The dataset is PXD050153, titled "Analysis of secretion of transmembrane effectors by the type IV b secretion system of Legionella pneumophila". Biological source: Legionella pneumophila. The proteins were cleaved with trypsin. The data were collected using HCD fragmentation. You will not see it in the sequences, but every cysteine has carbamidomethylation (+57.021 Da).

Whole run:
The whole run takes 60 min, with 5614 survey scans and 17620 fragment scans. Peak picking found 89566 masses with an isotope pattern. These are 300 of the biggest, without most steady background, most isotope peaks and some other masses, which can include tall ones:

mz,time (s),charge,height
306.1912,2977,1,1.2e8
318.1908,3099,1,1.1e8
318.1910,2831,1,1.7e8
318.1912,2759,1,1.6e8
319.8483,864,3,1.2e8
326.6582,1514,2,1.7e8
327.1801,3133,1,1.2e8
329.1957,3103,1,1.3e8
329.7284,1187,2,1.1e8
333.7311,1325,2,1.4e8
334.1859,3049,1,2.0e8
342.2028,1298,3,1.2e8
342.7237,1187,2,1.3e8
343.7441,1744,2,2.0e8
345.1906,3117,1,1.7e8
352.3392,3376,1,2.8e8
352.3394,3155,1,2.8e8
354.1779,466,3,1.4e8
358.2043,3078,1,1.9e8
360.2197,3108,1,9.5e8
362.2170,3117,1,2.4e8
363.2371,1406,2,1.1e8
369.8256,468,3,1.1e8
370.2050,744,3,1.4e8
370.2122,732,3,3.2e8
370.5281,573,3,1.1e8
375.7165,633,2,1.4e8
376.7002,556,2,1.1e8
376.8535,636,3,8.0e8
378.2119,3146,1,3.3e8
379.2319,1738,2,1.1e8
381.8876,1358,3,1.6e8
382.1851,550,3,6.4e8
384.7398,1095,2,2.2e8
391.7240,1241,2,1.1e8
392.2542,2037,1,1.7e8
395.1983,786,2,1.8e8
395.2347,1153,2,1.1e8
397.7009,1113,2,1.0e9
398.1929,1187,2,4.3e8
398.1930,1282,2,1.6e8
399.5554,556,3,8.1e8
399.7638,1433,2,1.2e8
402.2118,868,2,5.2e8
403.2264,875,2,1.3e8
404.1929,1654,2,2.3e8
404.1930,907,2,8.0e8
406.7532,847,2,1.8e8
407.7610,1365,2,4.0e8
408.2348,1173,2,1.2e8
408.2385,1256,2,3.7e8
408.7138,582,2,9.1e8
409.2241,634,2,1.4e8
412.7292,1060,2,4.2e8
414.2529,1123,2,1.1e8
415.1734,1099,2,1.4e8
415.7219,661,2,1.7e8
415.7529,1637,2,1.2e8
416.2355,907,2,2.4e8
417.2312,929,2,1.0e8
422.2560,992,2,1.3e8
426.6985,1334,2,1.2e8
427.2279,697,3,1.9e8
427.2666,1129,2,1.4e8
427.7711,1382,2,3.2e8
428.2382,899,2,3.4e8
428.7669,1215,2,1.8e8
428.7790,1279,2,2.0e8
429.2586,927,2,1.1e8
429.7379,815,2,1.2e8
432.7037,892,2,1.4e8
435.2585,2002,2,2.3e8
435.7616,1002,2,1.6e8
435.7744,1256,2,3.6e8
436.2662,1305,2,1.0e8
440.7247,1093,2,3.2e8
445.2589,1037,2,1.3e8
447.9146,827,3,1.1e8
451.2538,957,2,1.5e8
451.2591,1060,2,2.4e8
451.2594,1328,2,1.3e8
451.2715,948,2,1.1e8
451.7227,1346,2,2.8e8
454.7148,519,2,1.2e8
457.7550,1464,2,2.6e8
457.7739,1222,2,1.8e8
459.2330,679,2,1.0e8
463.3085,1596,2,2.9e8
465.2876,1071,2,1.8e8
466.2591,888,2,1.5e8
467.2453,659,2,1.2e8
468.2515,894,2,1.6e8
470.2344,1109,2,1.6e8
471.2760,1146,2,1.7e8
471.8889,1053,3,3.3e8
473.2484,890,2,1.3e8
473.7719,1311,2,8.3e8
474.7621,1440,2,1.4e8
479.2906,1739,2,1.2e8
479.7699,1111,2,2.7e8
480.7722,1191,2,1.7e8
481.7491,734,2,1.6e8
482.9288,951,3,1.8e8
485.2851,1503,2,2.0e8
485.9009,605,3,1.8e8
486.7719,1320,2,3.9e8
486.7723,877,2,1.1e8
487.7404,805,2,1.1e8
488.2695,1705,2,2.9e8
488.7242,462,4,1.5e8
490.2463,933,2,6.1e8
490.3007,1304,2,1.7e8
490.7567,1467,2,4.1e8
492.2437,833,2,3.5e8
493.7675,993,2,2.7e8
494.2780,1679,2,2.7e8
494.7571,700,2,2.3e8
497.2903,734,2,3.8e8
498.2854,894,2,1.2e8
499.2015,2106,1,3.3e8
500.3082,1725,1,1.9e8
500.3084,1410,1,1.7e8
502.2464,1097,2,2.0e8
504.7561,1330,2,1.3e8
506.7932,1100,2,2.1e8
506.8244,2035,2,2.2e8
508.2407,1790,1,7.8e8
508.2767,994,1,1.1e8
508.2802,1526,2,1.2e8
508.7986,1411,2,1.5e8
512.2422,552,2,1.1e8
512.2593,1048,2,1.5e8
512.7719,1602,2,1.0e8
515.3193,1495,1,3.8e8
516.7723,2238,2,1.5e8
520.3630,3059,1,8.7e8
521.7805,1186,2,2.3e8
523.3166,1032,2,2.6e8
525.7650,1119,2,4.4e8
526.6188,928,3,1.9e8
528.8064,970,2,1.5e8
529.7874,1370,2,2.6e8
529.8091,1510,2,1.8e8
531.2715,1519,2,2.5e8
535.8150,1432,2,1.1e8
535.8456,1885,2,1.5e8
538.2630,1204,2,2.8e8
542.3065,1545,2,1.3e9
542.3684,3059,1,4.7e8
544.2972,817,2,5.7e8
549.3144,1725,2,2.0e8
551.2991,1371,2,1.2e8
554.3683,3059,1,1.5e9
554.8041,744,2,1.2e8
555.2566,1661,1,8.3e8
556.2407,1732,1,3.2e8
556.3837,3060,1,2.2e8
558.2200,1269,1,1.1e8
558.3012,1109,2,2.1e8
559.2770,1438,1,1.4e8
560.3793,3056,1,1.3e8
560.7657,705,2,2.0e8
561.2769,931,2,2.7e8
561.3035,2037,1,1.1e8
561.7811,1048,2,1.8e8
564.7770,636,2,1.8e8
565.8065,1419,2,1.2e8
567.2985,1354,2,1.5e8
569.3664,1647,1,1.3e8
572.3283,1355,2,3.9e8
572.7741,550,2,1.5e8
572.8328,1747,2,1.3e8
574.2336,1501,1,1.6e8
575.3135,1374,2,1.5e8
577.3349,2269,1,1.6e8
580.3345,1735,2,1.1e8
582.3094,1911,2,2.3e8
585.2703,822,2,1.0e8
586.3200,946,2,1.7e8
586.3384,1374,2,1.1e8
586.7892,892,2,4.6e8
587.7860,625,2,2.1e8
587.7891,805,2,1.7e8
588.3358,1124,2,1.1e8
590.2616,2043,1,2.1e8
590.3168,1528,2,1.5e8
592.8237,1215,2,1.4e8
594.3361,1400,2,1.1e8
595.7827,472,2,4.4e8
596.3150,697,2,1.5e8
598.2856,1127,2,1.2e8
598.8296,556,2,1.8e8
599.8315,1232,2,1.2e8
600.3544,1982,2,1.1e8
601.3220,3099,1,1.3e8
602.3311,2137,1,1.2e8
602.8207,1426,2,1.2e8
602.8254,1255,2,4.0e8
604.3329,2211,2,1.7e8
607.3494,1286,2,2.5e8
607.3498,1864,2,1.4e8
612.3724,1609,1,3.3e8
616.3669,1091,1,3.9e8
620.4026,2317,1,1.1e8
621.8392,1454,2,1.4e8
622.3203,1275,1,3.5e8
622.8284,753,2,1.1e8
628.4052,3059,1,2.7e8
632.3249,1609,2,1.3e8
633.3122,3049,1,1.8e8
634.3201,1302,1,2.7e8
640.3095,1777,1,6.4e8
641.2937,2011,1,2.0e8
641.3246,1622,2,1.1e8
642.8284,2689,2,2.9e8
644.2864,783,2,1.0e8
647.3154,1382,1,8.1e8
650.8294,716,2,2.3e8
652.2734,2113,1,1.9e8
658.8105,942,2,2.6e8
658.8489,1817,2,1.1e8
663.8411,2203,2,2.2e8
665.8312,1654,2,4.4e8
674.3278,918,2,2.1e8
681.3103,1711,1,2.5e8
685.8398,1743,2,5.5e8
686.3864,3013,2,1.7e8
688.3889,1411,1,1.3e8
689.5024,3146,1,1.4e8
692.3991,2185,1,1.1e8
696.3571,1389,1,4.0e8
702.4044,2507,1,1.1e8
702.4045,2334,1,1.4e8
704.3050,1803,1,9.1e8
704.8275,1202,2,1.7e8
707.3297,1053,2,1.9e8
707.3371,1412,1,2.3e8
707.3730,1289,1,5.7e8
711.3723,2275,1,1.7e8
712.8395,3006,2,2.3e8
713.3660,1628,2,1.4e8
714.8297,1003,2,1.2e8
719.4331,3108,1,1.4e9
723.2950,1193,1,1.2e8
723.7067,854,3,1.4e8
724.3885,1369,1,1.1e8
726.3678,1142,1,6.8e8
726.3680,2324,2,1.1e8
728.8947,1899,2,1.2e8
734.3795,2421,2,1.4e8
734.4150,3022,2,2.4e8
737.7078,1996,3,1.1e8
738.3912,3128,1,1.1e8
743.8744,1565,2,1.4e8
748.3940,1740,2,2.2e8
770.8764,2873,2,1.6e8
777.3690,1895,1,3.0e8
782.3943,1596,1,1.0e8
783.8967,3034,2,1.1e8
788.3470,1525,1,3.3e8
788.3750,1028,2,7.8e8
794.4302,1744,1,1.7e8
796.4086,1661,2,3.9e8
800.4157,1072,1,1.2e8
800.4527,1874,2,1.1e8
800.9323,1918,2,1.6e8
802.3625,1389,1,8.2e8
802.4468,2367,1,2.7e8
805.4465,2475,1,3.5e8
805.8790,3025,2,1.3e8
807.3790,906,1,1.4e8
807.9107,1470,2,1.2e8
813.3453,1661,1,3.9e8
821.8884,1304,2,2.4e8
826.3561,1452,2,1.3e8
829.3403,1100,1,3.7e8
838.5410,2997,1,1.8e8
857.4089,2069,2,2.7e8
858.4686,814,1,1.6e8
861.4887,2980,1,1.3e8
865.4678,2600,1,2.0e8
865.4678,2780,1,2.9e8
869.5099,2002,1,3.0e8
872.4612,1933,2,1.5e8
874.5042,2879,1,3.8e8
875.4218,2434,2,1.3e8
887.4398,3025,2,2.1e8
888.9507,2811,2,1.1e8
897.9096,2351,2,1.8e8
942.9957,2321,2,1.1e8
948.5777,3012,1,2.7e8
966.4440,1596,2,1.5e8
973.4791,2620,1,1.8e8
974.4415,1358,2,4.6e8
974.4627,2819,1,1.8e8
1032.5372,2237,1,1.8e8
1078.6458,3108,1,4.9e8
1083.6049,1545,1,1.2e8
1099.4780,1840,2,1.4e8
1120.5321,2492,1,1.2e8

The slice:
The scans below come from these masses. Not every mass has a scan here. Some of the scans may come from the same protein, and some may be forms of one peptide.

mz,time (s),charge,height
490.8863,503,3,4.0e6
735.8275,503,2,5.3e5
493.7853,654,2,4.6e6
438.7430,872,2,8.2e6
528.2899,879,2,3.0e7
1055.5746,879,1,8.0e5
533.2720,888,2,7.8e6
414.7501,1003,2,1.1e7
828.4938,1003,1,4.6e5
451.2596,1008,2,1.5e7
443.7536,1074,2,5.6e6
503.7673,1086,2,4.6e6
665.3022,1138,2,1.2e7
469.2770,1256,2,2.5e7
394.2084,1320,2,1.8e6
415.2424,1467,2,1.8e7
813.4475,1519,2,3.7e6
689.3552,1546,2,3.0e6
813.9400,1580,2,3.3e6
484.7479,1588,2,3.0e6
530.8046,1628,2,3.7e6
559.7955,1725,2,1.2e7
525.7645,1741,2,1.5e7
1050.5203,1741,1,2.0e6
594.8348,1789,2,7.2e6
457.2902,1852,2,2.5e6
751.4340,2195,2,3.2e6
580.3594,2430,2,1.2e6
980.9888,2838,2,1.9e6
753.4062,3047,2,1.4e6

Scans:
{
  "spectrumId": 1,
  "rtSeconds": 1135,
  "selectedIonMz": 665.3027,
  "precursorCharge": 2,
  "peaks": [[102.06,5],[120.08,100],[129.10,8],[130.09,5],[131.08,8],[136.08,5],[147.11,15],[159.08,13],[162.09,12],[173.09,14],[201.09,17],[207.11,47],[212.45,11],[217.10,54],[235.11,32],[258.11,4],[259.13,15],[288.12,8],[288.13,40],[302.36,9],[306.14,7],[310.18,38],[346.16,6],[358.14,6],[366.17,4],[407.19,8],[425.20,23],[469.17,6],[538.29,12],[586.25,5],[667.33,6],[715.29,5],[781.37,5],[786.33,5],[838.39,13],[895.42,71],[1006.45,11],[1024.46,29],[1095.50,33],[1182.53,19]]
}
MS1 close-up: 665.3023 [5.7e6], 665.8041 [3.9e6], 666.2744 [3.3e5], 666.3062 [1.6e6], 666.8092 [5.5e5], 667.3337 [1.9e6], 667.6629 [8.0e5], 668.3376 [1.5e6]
Peaks accounted for:
mz,ion
102.06,imm(E)
120.08,imm(F)
129.10,y1-H2O+
130.09,y1-NH3+
131.08,int. SA-CO
136.08,imm(Y)
147.11,y1+
159.08,int. SA
173.09,int. AE-CO
201.09,int. AE
207.11,a2+
217.10,b2-H2O+
235.11,b2+
258.11,int. AEG
288.12,int. SAE
288.13,b3-H2O+
306.14,b3+
310.18,y2+
358.14,int. EGGN
407.19,y3-H2O+
425.20,y3+
538.29,y4+
667.33,y5+
781.37,y6+
838.39,y7+
895.42,y8+
1006.45,y9-H2O+
1024.46,y9+
1095.50,y10+
1182.53,y11+
Putative IDs:
1) FSAEGGNEIDYK	0.99
Protein: Small ribosomal subunit protein bS18 (rpsR, Q5ZV49)

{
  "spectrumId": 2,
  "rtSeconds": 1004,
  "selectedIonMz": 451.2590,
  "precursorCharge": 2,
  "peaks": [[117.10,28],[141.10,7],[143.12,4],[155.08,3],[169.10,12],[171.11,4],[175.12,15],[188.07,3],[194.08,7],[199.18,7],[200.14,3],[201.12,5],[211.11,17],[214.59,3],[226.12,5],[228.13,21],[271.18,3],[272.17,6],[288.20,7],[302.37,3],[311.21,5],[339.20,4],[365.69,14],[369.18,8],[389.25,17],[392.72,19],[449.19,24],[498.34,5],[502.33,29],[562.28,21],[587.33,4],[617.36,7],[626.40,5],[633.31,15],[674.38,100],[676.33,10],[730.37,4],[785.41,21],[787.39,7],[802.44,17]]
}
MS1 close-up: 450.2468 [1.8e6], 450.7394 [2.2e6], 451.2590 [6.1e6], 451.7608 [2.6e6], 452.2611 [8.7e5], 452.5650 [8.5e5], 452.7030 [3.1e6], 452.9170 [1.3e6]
Peaks accounted for:
mz,ion
175.12,y1+
200.14,a2+
211.11,b2-NH3+
228.13,b2+
271.18,y2-NH3+
288.20,y2+
389.25,y3+
392.72,y7-H2O++
502.33,y4+
617.36,y5+
674.38,y6+
785.41,y7-NH3+
802.44,y7+
Putative IDs:
1) VQGDITLR	0.99
Protein: Type IV pilus assembly protein PilQ (pilQ, A0A378K6J3)

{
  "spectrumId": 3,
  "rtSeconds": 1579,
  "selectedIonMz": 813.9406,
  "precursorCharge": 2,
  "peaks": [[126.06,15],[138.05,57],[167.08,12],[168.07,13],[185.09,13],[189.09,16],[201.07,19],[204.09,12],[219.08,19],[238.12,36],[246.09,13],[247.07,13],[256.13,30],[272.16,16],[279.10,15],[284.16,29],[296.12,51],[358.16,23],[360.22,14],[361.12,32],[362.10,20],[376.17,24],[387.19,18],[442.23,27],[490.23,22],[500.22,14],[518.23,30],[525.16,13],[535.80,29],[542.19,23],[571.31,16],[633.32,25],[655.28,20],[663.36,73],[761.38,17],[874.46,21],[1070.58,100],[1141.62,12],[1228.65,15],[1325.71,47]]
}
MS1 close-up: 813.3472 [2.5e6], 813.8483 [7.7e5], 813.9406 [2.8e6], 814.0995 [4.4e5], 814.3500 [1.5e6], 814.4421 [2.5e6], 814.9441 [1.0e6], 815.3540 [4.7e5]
Peaks accounted for:
mz,ion
167.08,int. PS-H2O
185.09,int. PS
189.09,b2+
238.12,int. PSA-H2O
256.13,int. PSA
284.16,b3-H2O+
360.22,y4+
535.80,y11++
571.31,y12++
633.32,y7+
663.36,y14++
761.38,y8+
874.46,y9+
1070.58,y11+
1141.62,y12+
1228.65,y13+
1325.71,y14+
Putative IDs:
1) TSIPSAPVIQGTN[Deamidated]GGVK	0.95
Protein: Peptidase M12B domain-containing protein (JBJ86_13460, A0AAN5T1S5)

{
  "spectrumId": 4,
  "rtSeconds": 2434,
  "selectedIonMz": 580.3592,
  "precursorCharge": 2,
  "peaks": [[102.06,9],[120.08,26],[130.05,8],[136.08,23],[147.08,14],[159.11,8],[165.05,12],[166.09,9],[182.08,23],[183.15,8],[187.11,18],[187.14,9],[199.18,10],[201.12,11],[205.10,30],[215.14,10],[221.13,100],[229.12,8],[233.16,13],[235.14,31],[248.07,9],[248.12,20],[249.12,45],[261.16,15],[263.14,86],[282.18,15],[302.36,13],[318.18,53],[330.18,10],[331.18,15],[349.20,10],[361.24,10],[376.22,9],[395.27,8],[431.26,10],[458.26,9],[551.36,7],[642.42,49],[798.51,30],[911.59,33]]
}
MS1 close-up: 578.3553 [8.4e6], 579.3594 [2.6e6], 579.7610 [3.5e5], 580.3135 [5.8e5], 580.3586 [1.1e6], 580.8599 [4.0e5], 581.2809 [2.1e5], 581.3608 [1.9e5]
Peaks accounted for:
mz,ion
120.08,imm(F)
221.13,a2+
249.12,b2+
282.18,int. PAI
318.18,int. FLG
361.24,y3+
395.27,int. PAII
642.42,y6+
798.51,y8+
911.59,y9+
Putative IDs:
1) TFLGVPAIITK	0.70
Protein: Type IV pilus assembly protein PilQ (pilQ, A0A378K6J3), if the peptide is right

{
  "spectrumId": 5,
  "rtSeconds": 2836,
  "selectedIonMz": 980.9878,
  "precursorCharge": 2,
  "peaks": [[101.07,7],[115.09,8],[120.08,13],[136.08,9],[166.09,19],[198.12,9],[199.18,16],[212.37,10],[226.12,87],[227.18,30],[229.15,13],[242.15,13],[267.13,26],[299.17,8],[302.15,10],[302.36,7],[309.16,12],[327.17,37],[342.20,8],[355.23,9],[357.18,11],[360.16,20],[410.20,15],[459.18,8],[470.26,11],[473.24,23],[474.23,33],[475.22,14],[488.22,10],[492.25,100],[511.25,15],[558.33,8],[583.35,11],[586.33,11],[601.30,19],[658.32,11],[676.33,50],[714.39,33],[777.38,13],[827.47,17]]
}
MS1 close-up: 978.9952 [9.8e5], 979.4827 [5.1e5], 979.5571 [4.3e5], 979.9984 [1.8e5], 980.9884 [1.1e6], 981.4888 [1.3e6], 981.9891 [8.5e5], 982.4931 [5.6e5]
Peaks accounted for:
mz,ion
101.07,imm(Q)
120.08,imm(F)
166.09,y1+
198.12,int. PQ-CO
199.18,a2+
226.12,int. PQ
227.18,b2+
242.15,int. LQ
267.13,y2+
309.16,int. PQT-H2O
327.17,int. PQT
355.23,int. LQI
357.18,int. DLQ
360.16,int. LMD
410.20,int. PSPQ
459.18,int. NQDT
470.26,int. DLQI
473.24,b4+
474.23,y4-H2O+
475.22,y4-NH3+
488.22,int. MDLQ
492.25,y4+
511.25,int. PSPQT
558.33,a5+
586.33,b5+
658.32,y6-H2O+
676.33,y6+
714.39,b6+
777.38,y7+
827.47,b7+
Putative IDs:
1) ILMDLQINQDTPSPQTF	0.99
Protein: Type IV pilus assembly protein PilQ (pilQ, A0A378K6J3)

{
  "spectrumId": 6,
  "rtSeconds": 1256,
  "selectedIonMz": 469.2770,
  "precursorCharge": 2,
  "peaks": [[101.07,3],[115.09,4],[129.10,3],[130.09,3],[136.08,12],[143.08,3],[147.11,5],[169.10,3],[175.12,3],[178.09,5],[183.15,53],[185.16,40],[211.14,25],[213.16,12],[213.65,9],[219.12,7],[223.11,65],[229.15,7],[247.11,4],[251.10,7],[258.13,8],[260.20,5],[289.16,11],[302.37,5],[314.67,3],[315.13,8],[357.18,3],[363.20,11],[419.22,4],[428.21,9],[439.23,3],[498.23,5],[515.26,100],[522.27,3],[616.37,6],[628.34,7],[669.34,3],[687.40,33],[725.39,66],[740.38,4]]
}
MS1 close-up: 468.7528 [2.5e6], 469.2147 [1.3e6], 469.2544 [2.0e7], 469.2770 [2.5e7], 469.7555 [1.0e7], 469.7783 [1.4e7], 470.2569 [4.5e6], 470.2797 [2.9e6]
Peaks accounted for:
mz,ion
175.12,y1+
183.15,int. LP-CO
185.16,a2+
211.14,int. LP
213.16,b2+
258.13,y4++
289.16,y2+
314.67,y5++
363.20,y6++
498.23,y4-NH3+
515.26,y4+
628.34,y5+
725.39,y6+
Putative IDs:
1) VLPLPENR	0.99
Protein: Type IV pilus assembly protein PilQ (pilQ, A0A378K6J3)

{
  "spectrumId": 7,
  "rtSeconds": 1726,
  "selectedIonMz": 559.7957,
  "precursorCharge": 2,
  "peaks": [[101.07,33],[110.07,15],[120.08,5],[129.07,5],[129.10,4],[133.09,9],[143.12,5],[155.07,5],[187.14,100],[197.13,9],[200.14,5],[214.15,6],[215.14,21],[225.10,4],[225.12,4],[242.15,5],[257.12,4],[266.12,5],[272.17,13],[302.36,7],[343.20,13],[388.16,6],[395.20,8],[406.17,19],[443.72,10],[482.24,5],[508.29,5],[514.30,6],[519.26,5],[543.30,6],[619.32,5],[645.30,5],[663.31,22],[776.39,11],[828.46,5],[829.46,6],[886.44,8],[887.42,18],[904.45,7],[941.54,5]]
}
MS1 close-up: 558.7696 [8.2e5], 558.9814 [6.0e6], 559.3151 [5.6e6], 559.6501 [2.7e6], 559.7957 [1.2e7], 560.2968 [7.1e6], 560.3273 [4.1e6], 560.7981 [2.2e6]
Peaks accounted for:
mz,ion
101.07,imm(Q)
110.07,imm(H)
187.14,a2+
197.13,b2-H2O+
214.15,int. IQ-CO
215.14,b2+
225.10,int. HS
242.15,int. IQ
343.20,b3+
388.16,y3-H2O+
395.20,int. GSLH
406.17,y3+
443.72,y8-H2O++
519.26,y4+
645.30,y6-H2O+
663.31,y6+
776.39,y7+
886.44,y8-H2O+
887.42,y8-NH3+
904.45,y8+
Putative IDs:
1) TIQLGSLHSY	0.99
Protein: Type IV pilus assembly protein PilQ (pilQ, A0A378K6J3)

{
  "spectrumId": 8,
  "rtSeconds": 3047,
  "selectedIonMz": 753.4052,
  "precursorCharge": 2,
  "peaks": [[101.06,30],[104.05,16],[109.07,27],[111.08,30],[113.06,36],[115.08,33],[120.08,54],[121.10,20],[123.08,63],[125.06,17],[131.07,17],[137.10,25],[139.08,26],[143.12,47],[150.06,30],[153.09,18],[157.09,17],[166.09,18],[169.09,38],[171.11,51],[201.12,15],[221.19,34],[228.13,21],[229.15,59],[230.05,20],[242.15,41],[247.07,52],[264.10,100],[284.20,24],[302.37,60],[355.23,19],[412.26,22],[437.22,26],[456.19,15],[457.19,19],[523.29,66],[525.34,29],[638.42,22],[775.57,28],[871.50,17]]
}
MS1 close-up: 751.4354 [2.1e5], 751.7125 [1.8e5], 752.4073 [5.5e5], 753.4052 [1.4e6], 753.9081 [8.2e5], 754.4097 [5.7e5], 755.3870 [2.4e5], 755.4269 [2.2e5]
Peaks accounted for:
mz,ion
104.05,imm(M)
120.08,imm(F)
143.12,a2+
150.06,y1+
171.11,b2+
247.07,y2-NH3+
264.10,y2+
284.20,b3+
355.23,int. LQL
412.26,b4+
525.34,b5+
638.42,b6+
Putative IDs:
1) AVLQLLADFTGINM	0.99
Protein: Type IV pilus assembly protein PilQ (pilQ, A0A378K6J3)

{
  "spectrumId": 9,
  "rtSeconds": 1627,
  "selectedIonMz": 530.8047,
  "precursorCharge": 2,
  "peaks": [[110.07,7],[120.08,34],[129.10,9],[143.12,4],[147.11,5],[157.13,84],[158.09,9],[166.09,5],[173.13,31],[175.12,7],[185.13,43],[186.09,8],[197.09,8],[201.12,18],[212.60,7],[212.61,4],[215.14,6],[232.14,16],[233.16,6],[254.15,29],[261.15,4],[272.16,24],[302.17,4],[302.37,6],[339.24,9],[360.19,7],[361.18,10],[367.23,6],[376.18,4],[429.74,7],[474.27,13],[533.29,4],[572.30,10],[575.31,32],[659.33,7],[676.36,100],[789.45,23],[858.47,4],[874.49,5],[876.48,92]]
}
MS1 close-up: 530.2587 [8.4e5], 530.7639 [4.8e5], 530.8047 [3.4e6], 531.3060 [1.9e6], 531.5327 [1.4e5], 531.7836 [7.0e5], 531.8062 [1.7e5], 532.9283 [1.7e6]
Peaks accounted for:
mz,ion
157.13,a2+
158.09,y1-NH3+
173.13,int. LS-CO
175.12,y1+
185.13,b2+
201.12,int. LS
215.14,int. IT
232.14,y2+
254.15,b3-H2O+
272.16,b3+
302.17,int. SIT
361.18,y3+
367.23,b4-H2O+
429.74,y8-H2O++
474.27,y4+
575.31,y5+
659.33,y6-NH3+
676.36,y6+
789.45,y7+
858.47,y8-H2O+
876.48,y8+
Putative IDs:
1) ALSITTIEGR	0.99
Protein: Type IV pilus assembly protein PilQ (pilQ, A0A378K6J3)

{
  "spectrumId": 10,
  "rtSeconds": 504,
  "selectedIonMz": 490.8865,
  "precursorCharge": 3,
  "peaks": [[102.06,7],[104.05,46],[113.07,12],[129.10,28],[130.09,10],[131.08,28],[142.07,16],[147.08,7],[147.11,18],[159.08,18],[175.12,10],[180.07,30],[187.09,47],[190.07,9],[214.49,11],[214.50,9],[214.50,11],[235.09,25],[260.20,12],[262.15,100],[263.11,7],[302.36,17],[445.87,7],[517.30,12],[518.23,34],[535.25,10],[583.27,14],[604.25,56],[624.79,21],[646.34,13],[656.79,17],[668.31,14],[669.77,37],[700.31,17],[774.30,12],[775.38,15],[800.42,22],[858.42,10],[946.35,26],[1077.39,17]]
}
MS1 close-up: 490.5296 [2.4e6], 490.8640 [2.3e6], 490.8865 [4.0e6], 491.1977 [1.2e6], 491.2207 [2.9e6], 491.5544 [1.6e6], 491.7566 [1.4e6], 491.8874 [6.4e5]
Peaks accounted for:
mz,ion
102.06,imm(E)
104.05,imm(M)
129.10,y1-H2O+
130.09,y1-NH3+
131.08,a2+
147.11,y1+
159.08,b2+
260.20,y2+
517.30,y4+
583.27,y9++
624.79,y10-CH4SO++
646.34,y5+
656.79,y10++
668.31,y11-CH4SO++
700.31,y11++
775.38,y6+
858.42,y7-CH4SO+
Putative IDs:
1) ASM[Oxidation]DKM[Oxidation]EEEQLK	0.99
Protein: Type IV pilus assembly protein PilQ (pilQ, A0A378K6J3)

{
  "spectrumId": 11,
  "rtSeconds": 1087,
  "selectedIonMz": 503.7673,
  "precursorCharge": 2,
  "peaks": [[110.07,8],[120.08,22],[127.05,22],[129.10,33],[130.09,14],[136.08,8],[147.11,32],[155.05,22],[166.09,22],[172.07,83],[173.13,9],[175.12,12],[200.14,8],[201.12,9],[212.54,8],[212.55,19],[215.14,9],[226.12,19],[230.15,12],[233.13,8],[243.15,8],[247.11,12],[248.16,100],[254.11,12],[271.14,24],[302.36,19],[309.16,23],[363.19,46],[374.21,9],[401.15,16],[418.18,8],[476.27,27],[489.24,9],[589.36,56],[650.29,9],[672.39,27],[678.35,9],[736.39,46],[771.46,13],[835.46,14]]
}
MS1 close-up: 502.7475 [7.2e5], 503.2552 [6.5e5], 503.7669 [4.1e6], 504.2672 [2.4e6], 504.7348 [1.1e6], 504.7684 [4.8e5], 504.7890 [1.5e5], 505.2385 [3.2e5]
Peaks accounted for:
mz,ion
129.10,y1-H2O+
130.09,y1-NH3+
147.11,y1+
155.05,b2-NH3+
172.07,b2+
230.15,y2-H2O+
243.15,a3+
247.11,int. VM[Oxidation]
248.16,y2+
254.11,b3-NH3+
271.14,b3+
363.19,y3+
374.21,int. M[Oxidation]LI
401.15,b4-NH3+
418.18,b4+
476.27,y4+
489.24,int. M[Oxidation]LID
589.36,y5+
672.39,y6-CH4SO+
736.39,y6+
771.46,y7-CH4SO+
835.46,y7+
Putative IDs:
1) GNVM[Oxidation]LIDTK	0.99
Protein: Type IV pilus assembly protein PilQ (pilQ, A0A378K6J3)

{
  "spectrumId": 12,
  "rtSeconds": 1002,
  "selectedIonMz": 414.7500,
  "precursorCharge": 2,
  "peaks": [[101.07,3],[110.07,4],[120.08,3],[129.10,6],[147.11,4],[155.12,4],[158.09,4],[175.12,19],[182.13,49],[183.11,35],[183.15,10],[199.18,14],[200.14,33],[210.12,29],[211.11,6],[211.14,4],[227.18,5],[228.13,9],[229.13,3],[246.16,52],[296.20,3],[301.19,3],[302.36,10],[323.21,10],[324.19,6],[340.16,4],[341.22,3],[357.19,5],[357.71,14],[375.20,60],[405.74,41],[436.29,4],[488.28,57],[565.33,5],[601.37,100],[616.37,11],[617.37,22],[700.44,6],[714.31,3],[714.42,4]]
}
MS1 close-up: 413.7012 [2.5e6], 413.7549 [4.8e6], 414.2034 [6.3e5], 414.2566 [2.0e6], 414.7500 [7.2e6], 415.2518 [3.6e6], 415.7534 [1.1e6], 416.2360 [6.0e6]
Peaks accounted for:
mz,ion
101.07,a1+
158.09,y1-NH3+
175.12,y1+
199.18,int. LI-CO
200.14,a2+
210.12,b2-H2O+
211.11,b2-NH3+
227.18,int. LI
228.13,b2+
229.13,y2-NH3+
246.16,y2+
301.19,y5++
323.21,b3-H2O+
324.19,b3-NH3+
341.22,b3+
357.19,y3-H2O+
375.20,y3+
405.74,parent-H2O++
436.29,b4-H2O+
488.28,y4+
565.33,b5-H2O+
601.37,y5+
700.44,y6+
Putative IDs:
1) QVLIEAR	0.99
Protein: Type IV pilus assembly protein PilQ (pilQ, A0A378K6J3)

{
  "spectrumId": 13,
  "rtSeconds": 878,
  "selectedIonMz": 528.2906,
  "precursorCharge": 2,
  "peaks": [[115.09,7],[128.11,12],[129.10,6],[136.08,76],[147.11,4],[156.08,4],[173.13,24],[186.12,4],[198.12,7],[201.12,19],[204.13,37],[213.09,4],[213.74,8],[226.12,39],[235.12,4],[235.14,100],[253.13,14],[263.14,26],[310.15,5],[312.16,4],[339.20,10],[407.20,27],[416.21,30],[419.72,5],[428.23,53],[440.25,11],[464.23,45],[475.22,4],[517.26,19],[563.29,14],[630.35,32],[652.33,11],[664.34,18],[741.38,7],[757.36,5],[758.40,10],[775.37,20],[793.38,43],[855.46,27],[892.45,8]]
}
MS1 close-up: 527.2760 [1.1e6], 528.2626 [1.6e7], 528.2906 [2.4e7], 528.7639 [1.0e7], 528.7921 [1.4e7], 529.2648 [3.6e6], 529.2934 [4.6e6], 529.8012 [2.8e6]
Peaks accounted for:
mz,ion
129.10,y1-H2O+
147.11,y1+
173.13,a2+
186.12,y2-H2O+
201.12,b2+
204.13,y2+
339.20,int. PQI
416.21,y4+
419.72,y8-NH3++
428.23,y8++
440.25,int. TPQI
517.26,y5+
630.35,y6+
652.33,int. PQITPD
741.38,y7-NH3+
758.40,y7+
855.46,y8+
Putative IDs:
1) VTPQITPDGK	0.99
Protein: Type IV pilus assembly protein PilQ (pilQ, A0A378K6J3)

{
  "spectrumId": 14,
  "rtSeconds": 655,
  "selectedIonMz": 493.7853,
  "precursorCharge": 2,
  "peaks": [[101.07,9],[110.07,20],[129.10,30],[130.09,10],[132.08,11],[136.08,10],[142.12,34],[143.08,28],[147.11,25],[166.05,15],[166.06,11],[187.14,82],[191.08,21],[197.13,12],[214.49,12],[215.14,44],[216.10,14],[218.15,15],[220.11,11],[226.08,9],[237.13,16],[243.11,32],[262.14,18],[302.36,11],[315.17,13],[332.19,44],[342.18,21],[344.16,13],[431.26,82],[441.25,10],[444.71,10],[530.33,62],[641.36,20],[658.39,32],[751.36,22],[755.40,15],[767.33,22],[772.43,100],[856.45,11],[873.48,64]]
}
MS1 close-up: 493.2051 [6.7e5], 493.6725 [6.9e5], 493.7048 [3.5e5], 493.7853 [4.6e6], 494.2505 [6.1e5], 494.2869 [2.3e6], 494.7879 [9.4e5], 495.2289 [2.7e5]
Peaks accounted for:
mz,ion
101.07,imm(Q)
129.10,y1-H2O+
130.09,y1-NH3+
147.11,y1+
187.14,a2+
197.13,b2-H2O+
215.14,b2+
216.10,int. TN
218.15,y2+
243.11,int. NQ
315.17,y3-NH3+
332.19,y3+
342.18,int. NQV
344.16,int. TNQ
431.26,y4+
441.25,int. NQVV
530.33,y5+
641.36,y6-NH3+
658.39,y6+
755.40,y7-NH3+
772.43,y7+
856.45,y8-NH3+
873.48,y8+
Putative IDs:
1) ITNQVVNAK	0.99
Protein: Type IV pilus assembly protein PilQ (pilQ, A0A378K6J3)

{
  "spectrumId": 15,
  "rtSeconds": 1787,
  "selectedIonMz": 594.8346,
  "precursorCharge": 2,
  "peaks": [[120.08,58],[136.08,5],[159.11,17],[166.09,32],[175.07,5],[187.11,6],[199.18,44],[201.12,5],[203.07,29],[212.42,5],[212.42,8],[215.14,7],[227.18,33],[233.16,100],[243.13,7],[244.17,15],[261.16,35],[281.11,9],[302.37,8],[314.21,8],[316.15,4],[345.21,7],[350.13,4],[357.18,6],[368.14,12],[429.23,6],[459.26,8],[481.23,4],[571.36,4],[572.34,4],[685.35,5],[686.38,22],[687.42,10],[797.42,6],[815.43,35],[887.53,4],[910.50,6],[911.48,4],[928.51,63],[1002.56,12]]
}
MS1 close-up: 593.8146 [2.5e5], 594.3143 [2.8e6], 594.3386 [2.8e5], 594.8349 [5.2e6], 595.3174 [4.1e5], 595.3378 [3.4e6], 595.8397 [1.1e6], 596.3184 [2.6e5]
Peaks accounted for:
mz,ion
120.08,imm(F)
199.18,int. II-CO
215.14,int. IE-CO
227.18,int. II
233.16,a2+
243.13,int. IE
244.17,y2+
261.16,b2+
345.21,y3+
357.18,int. IEN
459.26,y4+
572.34,y5+
686.38,y6+
797.42,y7-H2O+
815.43,y7+
910.50,y8-H2O+
911.48,y8-NH3+
928.51,y8+
Putative IDs:
1) FIIENINTPK	0.99
Protein: Peptidase M12B domain-containing protein (JBJ86_13460, A0AAN5T1S5)

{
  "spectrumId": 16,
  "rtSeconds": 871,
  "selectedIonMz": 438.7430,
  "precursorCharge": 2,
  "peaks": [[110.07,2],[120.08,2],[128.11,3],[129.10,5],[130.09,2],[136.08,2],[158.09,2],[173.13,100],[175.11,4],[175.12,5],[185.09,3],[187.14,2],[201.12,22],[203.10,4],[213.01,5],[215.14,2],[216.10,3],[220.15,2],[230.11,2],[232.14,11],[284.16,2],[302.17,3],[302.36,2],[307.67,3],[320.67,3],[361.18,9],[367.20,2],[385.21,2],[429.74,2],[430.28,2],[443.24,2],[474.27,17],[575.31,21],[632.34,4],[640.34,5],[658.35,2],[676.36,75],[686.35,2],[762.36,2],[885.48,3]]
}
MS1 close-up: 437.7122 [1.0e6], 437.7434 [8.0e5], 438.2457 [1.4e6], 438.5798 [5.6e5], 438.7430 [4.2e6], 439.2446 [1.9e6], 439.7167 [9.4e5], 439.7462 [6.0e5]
Compared with scan 9, this peptide measures about 184.12 Da lighter. Shared peaks include scan 9's y1+, y2+, y3+, y4+, y5+ and y6+.
Peaks accounted for:
mz,ion
158.09,y1-NH3+
173.13,a2+
175.11,int. TT-CO
175.12,y1+
185.09,int. TT-H2O
187.14,int. IT-CO
201.12,b2+
203.10,int. TT
215.14,int. IT
232.14,y2+
284.16,b3-H2O+
302.17,b3+
361.18,y3+
385.21,b4-H2O+
429.74,parent-H2O++
474.27,y4+
575.31,y5+
658.35,y6-H2O+
676.36,y6+
Putative IDs:
1) SITTIEGR	0.99
Protein: Type IV pilus assembly protein PilQ (pilQ, A0A378K6J3)

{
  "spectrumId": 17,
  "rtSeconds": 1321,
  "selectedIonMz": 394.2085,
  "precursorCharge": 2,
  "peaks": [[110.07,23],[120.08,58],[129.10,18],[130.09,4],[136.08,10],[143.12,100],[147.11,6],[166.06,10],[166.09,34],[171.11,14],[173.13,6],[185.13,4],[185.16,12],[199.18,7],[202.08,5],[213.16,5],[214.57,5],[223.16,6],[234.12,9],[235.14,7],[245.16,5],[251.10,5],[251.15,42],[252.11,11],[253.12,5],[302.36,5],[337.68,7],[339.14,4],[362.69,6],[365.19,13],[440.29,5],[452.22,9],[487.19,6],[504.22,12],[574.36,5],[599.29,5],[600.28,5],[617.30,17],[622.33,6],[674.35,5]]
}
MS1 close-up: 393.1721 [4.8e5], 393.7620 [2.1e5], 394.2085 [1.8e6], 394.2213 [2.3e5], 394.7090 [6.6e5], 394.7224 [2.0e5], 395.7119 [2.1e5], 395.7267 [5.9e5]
Peaks accounted for:
mz,ion
110.07,imm(H)
120.08,imm(F)
143.12,a2+
166.09,y1+
171.11,b2+
202.08,int. NS
223.16,int. IH-CO
251.15,int. IH
252.11,int. HN
253.12,y2+
339.14,int. HNS
365.19,int. IHN
452.22,int. IHNS
487.19,y4-NH3+
504.22,y4+
599.29,y5-H2O+
600.28,y5-NH3+
617.30,y5+
622.33,b6+
Putative IDs:
1) GLIHNSF	0.90
Protein: Type-F conjugative transfer system pilin assembly protein TrbC (trbC, A0A2S6EY32)

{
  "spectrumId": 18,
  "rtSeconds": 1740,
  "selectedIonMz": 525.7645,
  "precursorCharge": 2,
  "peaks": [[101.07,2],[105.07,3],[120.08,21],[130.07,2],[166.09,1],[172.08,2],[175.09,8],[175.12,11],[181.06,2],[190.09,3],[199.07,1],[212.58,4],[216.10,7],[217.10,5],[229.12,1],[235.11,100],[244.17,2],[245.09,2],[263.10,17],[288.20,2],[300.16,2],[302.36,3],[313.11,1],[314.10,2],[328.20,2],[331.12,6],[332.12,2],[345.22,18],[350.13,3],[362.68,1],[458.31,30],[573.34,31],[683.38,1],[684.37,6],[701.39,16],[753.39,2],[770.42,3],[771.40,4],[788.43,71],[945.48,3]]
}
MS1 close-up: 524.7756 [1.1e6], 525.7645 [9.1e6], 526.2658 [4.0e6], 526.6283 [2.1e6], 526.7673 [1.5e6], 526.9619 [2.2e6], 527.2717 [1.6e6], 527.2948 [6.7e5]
Peaks accounted for:
mz,ion
101.07,imm(Q)
120.08,imm(F)
175.12,y1+
216.10,int. SQ
229.12,int. DI
235.11,a2+
245.09,b2-H2O+
263.10,b2+
288.20,y2+
313.11,int. SQD-H2O
328.20,y3-NH3+
331.12,int. SQD
332.12,b3-H2O+
345.22,y3+
350.13,b3+
458.31,y4+
573.34,y5+
683.38,y6-H2O+
684.37,y6-NH3+
701.39,y6+
770.42,y7-H2O+
771.40,y7-NH3+
788.43,y7+
Putative IDs:
1) DFSQDIGIR	0.99
Protein: Type IV pilus assembly protein PilQ (pilQ, A0A378K6J3)

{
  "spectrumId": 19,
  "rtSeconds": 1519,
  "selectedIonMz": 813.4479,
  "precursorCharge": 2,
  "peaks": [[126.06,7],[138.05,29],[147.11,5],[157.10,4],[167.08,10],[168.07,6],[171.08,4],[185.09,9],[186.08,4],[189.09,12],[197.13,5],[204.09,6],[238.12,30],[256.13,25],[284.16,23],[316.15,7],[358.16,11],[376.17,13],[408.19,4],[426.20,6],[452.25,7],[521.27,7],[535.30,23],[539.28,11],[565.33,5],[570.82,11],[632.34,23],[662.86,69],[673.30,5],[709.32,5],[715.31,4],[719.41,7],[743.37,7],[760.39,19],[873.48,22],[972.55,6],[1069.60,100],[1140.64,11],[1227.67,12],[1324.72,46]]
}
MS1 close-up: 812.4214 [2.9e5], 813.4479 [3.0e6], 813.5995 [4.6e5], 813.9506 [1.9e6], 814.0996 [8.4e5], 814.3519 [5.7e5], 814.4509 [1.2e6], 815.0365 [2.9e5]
Relative to scan 3, this peptide measures about 0.99 Da lighter. Shared peaks include scan 3's b2+. Shifted by that mass, divided by the ion's charge: that scan's y7+ to 632.34, y8+ to 760.39, y9+ to 873.48, y11+ to 1069.60, y11++ to 535.30.
Peaks accounted for:
mz,ion
147.11,y1+
157.10,int. GV
167.08,int. PS-H2O
171.08,b2-H2O+
185.09,int. PS
189.09,b2+
197.13,int. PV
238.12,int. PSA-H2O
256.13,int. PSA
284.16,b3-H2O+
452.25,int. PSAPV
535.30,y11++
539.28,b6-H2O+
565.33,int. PSAPVI
570.82,y12++
632.34,y7+
662.86,y14++
719.41,y15++
743.37,y8-NH3+
760.39,y8+
873.48,y9+
972.55,y10+
1069.60,y11+
1140.64,y12+
1227.67,y13+
1324.72,y14+
Putative IDs:
1) TSIPSAPVIQGTNGGVK	0.99
Protein: Peptidase M12B domain-containing protein (JBJ86_13460, A0AAN5T1S5)

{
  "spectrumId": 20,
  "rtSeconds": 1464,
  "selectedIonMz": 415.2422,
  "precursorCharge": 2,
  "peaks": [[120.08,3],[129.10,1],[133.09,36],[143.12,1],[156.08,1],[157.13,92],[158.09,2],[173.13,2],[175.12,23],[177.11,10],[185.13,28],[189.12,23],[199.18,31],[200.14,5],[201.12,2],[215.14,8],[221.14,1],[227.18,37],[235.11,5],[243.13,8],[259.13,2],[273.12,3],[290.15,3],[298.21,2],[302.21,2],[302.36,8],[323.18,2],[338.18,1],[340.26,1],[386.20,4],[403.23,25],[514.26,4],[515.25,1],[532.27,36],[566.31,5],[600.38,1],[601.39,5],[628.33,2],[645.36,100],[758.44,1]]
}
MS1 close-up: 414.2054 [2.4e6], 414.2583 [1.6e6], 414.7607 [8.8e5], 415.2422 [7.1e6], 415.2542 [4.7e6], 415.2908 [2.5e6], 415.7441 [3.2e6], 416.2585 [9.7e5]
Peaks accounted for:
mz,ion
157.13,a2+
158.09,y1-NH3+
175.12,y1+
185.13,b2+
199.18,int. IL-CO
215.14,int. LE-CO
227.18,int. IL
243.13,int. LE
273.12,y2-NH3+
290.15,y2+
298.21,b3+
323.18,y5++
386.20,y3-NH3+
403.23,y3+
514.26,y4-H2O+
515.25,y4-NH3+
532.27,y4+
628.33,y5-NH3+
645.36,y5+
758.44,y6+
Putative IDs:
1) AILELDR	0.99
Protein: Type IV pilus assembly protein PilQ (pilQ, A0A378K6J3)

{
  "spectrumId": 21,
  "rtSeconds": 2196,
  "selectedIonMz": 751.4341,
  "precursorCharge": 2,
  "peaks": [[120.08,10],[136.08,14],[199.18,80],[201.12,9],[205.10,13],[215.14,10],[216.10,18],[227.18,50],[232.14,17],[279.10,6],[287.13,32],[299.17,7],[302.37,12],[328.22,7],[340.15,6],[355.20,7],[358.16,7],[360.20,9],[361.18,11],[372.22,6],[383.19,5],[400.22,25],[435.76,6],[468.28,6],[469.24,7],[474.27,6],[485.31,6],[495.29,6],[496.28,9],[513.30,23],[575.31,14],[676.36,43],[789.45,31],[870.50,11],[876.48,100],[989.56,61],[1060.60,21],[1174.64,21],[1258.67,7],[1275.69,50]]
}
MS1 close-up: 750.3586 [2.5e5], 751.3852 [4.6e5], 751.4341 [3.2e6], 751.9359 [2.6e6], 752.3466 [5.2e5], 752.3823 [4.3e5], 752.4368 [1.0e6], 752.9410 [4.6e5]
Compared with scan 9, the neutral mass is about 441.26 Da heavier. Shared peaks include scan 9's y2+, y3+, y4+, y5+, y6+, y7+ and y8+.
Peaks accounted for:
mz,ion
199.18,a2+
201.12,int. LS
215.14,int. IT
216.10,int. TN
227.18,b2+
232.14,y2+
287.13,int. TNA
299.17,int. NAL
328.22,b3+
361.18,y3+
400.22,int. ITNA
474.27,y4+
485.31,a5+
496.28,b5-NH3+
513.30,b5+
575.31,y5+
676.36,y6+
789.45,y7+
876.48,y8+
989.56,y9+
1060.60,y10+
1174.64,y11+
1258.67,y12-NH3+
1275.69,y12+
Putative IDs:
1) IITNALSITTIEGR	0.99
Protein: Type IV pilus assembly protein PilQ (pilQ, A0A378K6J3)

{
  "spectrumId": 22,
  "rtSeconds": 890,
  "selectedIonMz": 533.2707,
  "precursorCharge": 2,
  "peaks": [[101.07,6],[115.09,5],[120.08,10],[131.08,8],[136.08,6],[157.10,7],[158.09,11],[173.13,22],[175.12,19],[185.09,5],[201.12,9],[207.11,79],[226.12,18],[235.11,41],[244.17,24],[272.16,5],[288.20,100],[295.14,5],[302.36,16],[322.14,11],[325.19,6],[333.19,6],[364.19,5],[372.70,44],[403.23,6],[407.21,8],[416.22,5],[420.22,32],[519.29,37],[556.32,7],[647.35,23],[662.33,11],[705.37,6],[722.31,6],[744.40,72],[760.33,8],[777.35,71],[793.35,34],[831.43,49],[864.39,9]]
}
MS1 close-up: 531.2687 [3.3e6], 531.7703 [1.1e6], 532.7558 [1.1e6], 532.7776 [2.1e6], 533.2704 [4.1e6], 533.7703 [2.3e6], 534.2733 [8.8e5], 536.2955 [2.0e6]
Peaks accounted for:
mz,ion
101.07,imm(Q)
120.08,imm(F)
157.10,int. SP-CO
158.09,y1-NH3+
175.12,y1+
185.09,int. SP
207.11,a2+
226.12,int. PQ
235.11,b2+
322.14,b3+
325.19,int. PQV
333.19,y3+
364.19,y7-NH3++
372.70,y7++
407.21,y8-H2O++
416.22,y8++
420.22,y4+
519.29,y5+
647.35,y6+
744.40,y7+
831.43,y8+
Putative IDs:
1) SFSPQVSGTR	0.99
Protein: Peptidase M12B domain-containing protein (JBJ86_13460, A0AAN5T1S5)

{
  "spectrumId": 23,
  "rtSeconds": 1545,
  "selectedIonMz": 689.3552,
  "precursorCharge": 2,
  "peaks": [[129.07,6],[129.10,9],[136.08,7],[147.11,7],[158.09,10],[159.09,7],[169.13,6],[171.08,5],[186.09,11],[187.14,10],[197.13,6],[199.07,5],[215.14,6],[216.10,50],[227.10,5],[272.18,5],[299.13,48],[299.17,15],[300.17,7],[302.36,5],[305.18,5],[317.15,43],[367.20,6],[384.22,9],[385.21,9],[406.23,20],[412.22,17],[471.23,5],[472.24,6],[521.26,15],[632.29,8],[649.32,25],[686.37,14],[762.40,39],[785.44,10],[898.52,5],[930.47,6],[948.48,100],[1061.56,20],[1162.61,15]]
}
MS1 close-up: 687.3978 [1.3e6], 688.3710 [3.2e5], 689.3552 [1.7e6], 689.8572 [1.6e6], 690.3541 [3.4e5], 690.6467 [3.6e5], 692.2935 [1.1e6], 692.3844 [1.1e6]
Peaks accounted for:
mz,ion
129.10,y1-H2O+
147.11,y1+
159.09,imm(W)
187.14,int. TI-CO
197.13,int. TI-H2O
199.07,b2-NH3+
215.14,int. TI
216.10,b2+
272.18,int. IW-CO
299.13,b3-H2O+
300.17,int. IW
305.18,y3+
317.15,b3+
406.23,y4+
412.22,b4-H2O+
521.26,y5+
632.29,y6-NH3+
649.32,y6+
762.40,y7+
930.47,y8-H2O+
948.48,y8+
1061.56,y9+
1162.61,y10+
Putative IDs:
1) TNTIWIQDTGTK	0.99
Protein: Type IV pilus assembly protein PilQ (pilQ, A0A378K6J3)

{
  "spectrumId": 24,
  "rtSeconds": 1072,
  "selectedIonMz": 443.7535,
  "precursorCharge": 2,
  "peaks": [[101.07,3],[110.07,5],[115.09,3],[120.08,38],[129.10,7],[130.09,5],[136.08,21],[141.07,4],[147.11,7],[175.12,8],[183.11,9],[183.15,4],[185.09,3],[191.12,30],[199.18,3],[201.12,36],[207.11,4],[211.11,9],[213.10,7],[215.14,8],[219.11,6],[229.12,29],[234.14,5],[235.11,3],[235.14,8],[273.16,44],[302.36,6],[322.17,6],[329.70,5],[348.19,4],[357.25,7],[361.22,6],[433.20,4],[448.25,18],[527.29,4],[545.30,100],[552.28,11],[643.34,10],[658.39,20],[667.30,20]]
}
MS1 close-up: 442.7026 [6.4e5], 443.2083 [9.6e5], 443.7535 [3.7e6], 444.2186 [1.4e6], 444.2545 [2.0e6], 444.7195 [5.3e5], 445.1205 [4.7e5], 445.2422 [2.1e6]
Peaks accounted for:
mz,ion
175.12,y1+
185.09,int. PS
201.12,a2+
211.11,b2-H2O+
229.12,b2+
273.16,y5++
329.70,y6++
361.22,y3+
448.25,y4+
527.29,y5-H2O+
545.30,y5+
658.39,y6+
Putative IDs:
1) EVLPSVSR	0.99
Protein: Peptidase M12B domain-containing protein (JBJ86_13460, A0AAN5T1S5)

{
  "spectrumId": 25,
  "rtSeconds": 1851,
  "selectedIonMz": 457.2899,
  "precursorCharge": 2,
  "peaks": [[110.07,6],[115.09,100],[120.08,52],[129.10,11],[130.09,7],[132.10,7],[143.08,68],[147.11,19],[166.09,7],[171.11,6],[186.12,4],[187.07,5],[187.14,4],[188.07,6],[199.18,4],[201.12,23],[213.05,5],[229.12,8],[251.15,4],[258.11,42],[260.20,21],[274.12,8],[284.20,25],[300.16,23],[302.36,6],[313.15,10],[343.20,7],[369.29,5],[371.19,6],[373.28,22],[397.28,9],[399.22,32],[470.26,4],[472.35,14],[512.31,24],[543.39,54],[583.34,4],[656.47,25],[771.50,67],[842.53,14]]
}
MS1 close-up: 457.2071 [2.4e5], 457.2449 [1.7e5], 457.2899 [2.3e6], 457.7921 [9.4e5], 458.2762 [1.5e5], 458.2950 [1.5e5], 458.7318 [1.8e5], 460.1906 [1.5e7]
Peaks accounted for:
mz,ion
115.09,a2+
129.10,y1-H2O+
130.09,y1-NH3+
143.08,b2+
147.11,y1+
171.11,int. AV
187.07,int. AD
201.12,int. DI-CO
229.12,int. DI
258.11,b3+
260.20,y2+
284.20,int. IAV
300.16,int. ADI
343.20,a4+
371.19,b4+
373.28,y3+
397.28,int. IAVL
399.22,int. DIAV
472.35,y4+
543.39,y5+
656.47,y6+
771.50,y7+
842.53,y8+
Putative IDs:
1) AADIAVLIK	0.99
Protein: Type IV pilus assembly protein PilQ (pilQ, A0A378K6J3)

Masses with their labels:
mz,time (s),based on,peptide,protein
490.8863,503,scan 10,ASM[Oxidation]DKM[Oxidation]EEEQLK,pilQ
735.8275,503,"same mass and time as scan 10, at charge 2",ASM[Oxidation]DKM[Oxidation]EEEQLK,pilQ
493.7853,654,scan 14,ITNQVVNAK,pilQ
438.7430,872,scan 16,SITTIEGR,pilQ
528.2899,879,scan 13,VTPQITPDGK,pilQ
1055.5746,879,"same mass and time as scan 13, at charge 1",VTPQITPDGK,pilQ
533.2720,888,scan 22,SFSPQVSGTR,Peptidase M12B domain-containing protein (A0AAN5T1S5)
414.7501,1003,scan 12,QVLIEAR,pilQ
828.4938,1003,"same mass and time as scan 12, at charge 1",QVLIEAR,pilQ
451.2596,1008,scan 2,VQGDITLR,pilQ
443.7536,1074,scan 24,EVLPSVSR,Peptidase M12B domain-containing protein (A0AAN5T1S5)
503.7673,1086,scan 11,GNVM[Oxidation]LIDTK,pilQ
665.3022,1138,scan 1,FSAEGGNEIDYK,rpsR
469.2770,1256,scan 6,VLPLPENR,pilQ
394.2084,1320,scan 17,GLIHNSF,trbC
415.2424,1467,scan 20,AILELDR,pilQ
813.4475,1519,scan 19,TSIPSAPVIQGTNGGVK,Peptidase M12B domain-containing protein (A0AAN5T1S5)
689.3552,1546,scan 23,TNTIWIQDTGTK,pilQ
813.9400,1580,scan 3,TSIPSAPVIQGTN[Deamidated]GGVK,Peptidase M12B domain-containing protein (A0AAN5T1S5)
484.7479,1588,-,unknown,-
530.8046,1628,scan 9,ALSITTIEGR,pilQ
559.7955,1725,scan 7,TIQLGSLHSY,pilQ
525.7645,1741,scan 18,DFSQDIGIR,pilQ
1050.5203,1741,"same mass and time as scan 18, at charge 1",DFSQDIGIR,pilQ
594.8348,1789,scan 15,FIIENINTPK,Peptidase M12B domain-containing protein (A0AAN5T1S5)
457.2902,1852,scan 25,AADIAVLIK,pilQ
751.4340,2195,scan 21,IITNALSITTIEGR,pilQ
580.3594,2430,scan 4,TFLGVPAIITK (uncertain),"pilQ, if the peptide is right"
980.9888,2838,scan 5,ILMDLQINQDTPSPQTF,pilQ
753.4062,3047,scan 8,AVLQLLADFTGINM,pilQ

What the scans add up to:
- Scans 2, 5, 6, 7, 8, 9, 10, 11, 12, 13, 14, 16, 18, 20, 21, 23 and 25: 17 peptides of Type IV pilus assembly protein PilQ (pilQ, A0A378K6J3). These scans cover residues 30-37, 82-91, 102-108, 141-149, 284-297, 303-310, 335-355, 378-386, 405-416, 433-439, 446-454, 580-606 and 679-692 of its 698 residues. Scan 4 may belong here too.
- Scans 3, 15, 19, 22 and 24: 4 peptides of Peptidase M12B domain-containing protein (JBJ86_13460, A0AAN5T1S5). These scans cover residues 424-440, 490-499, 516-523 and 711-720 of its 748 residues.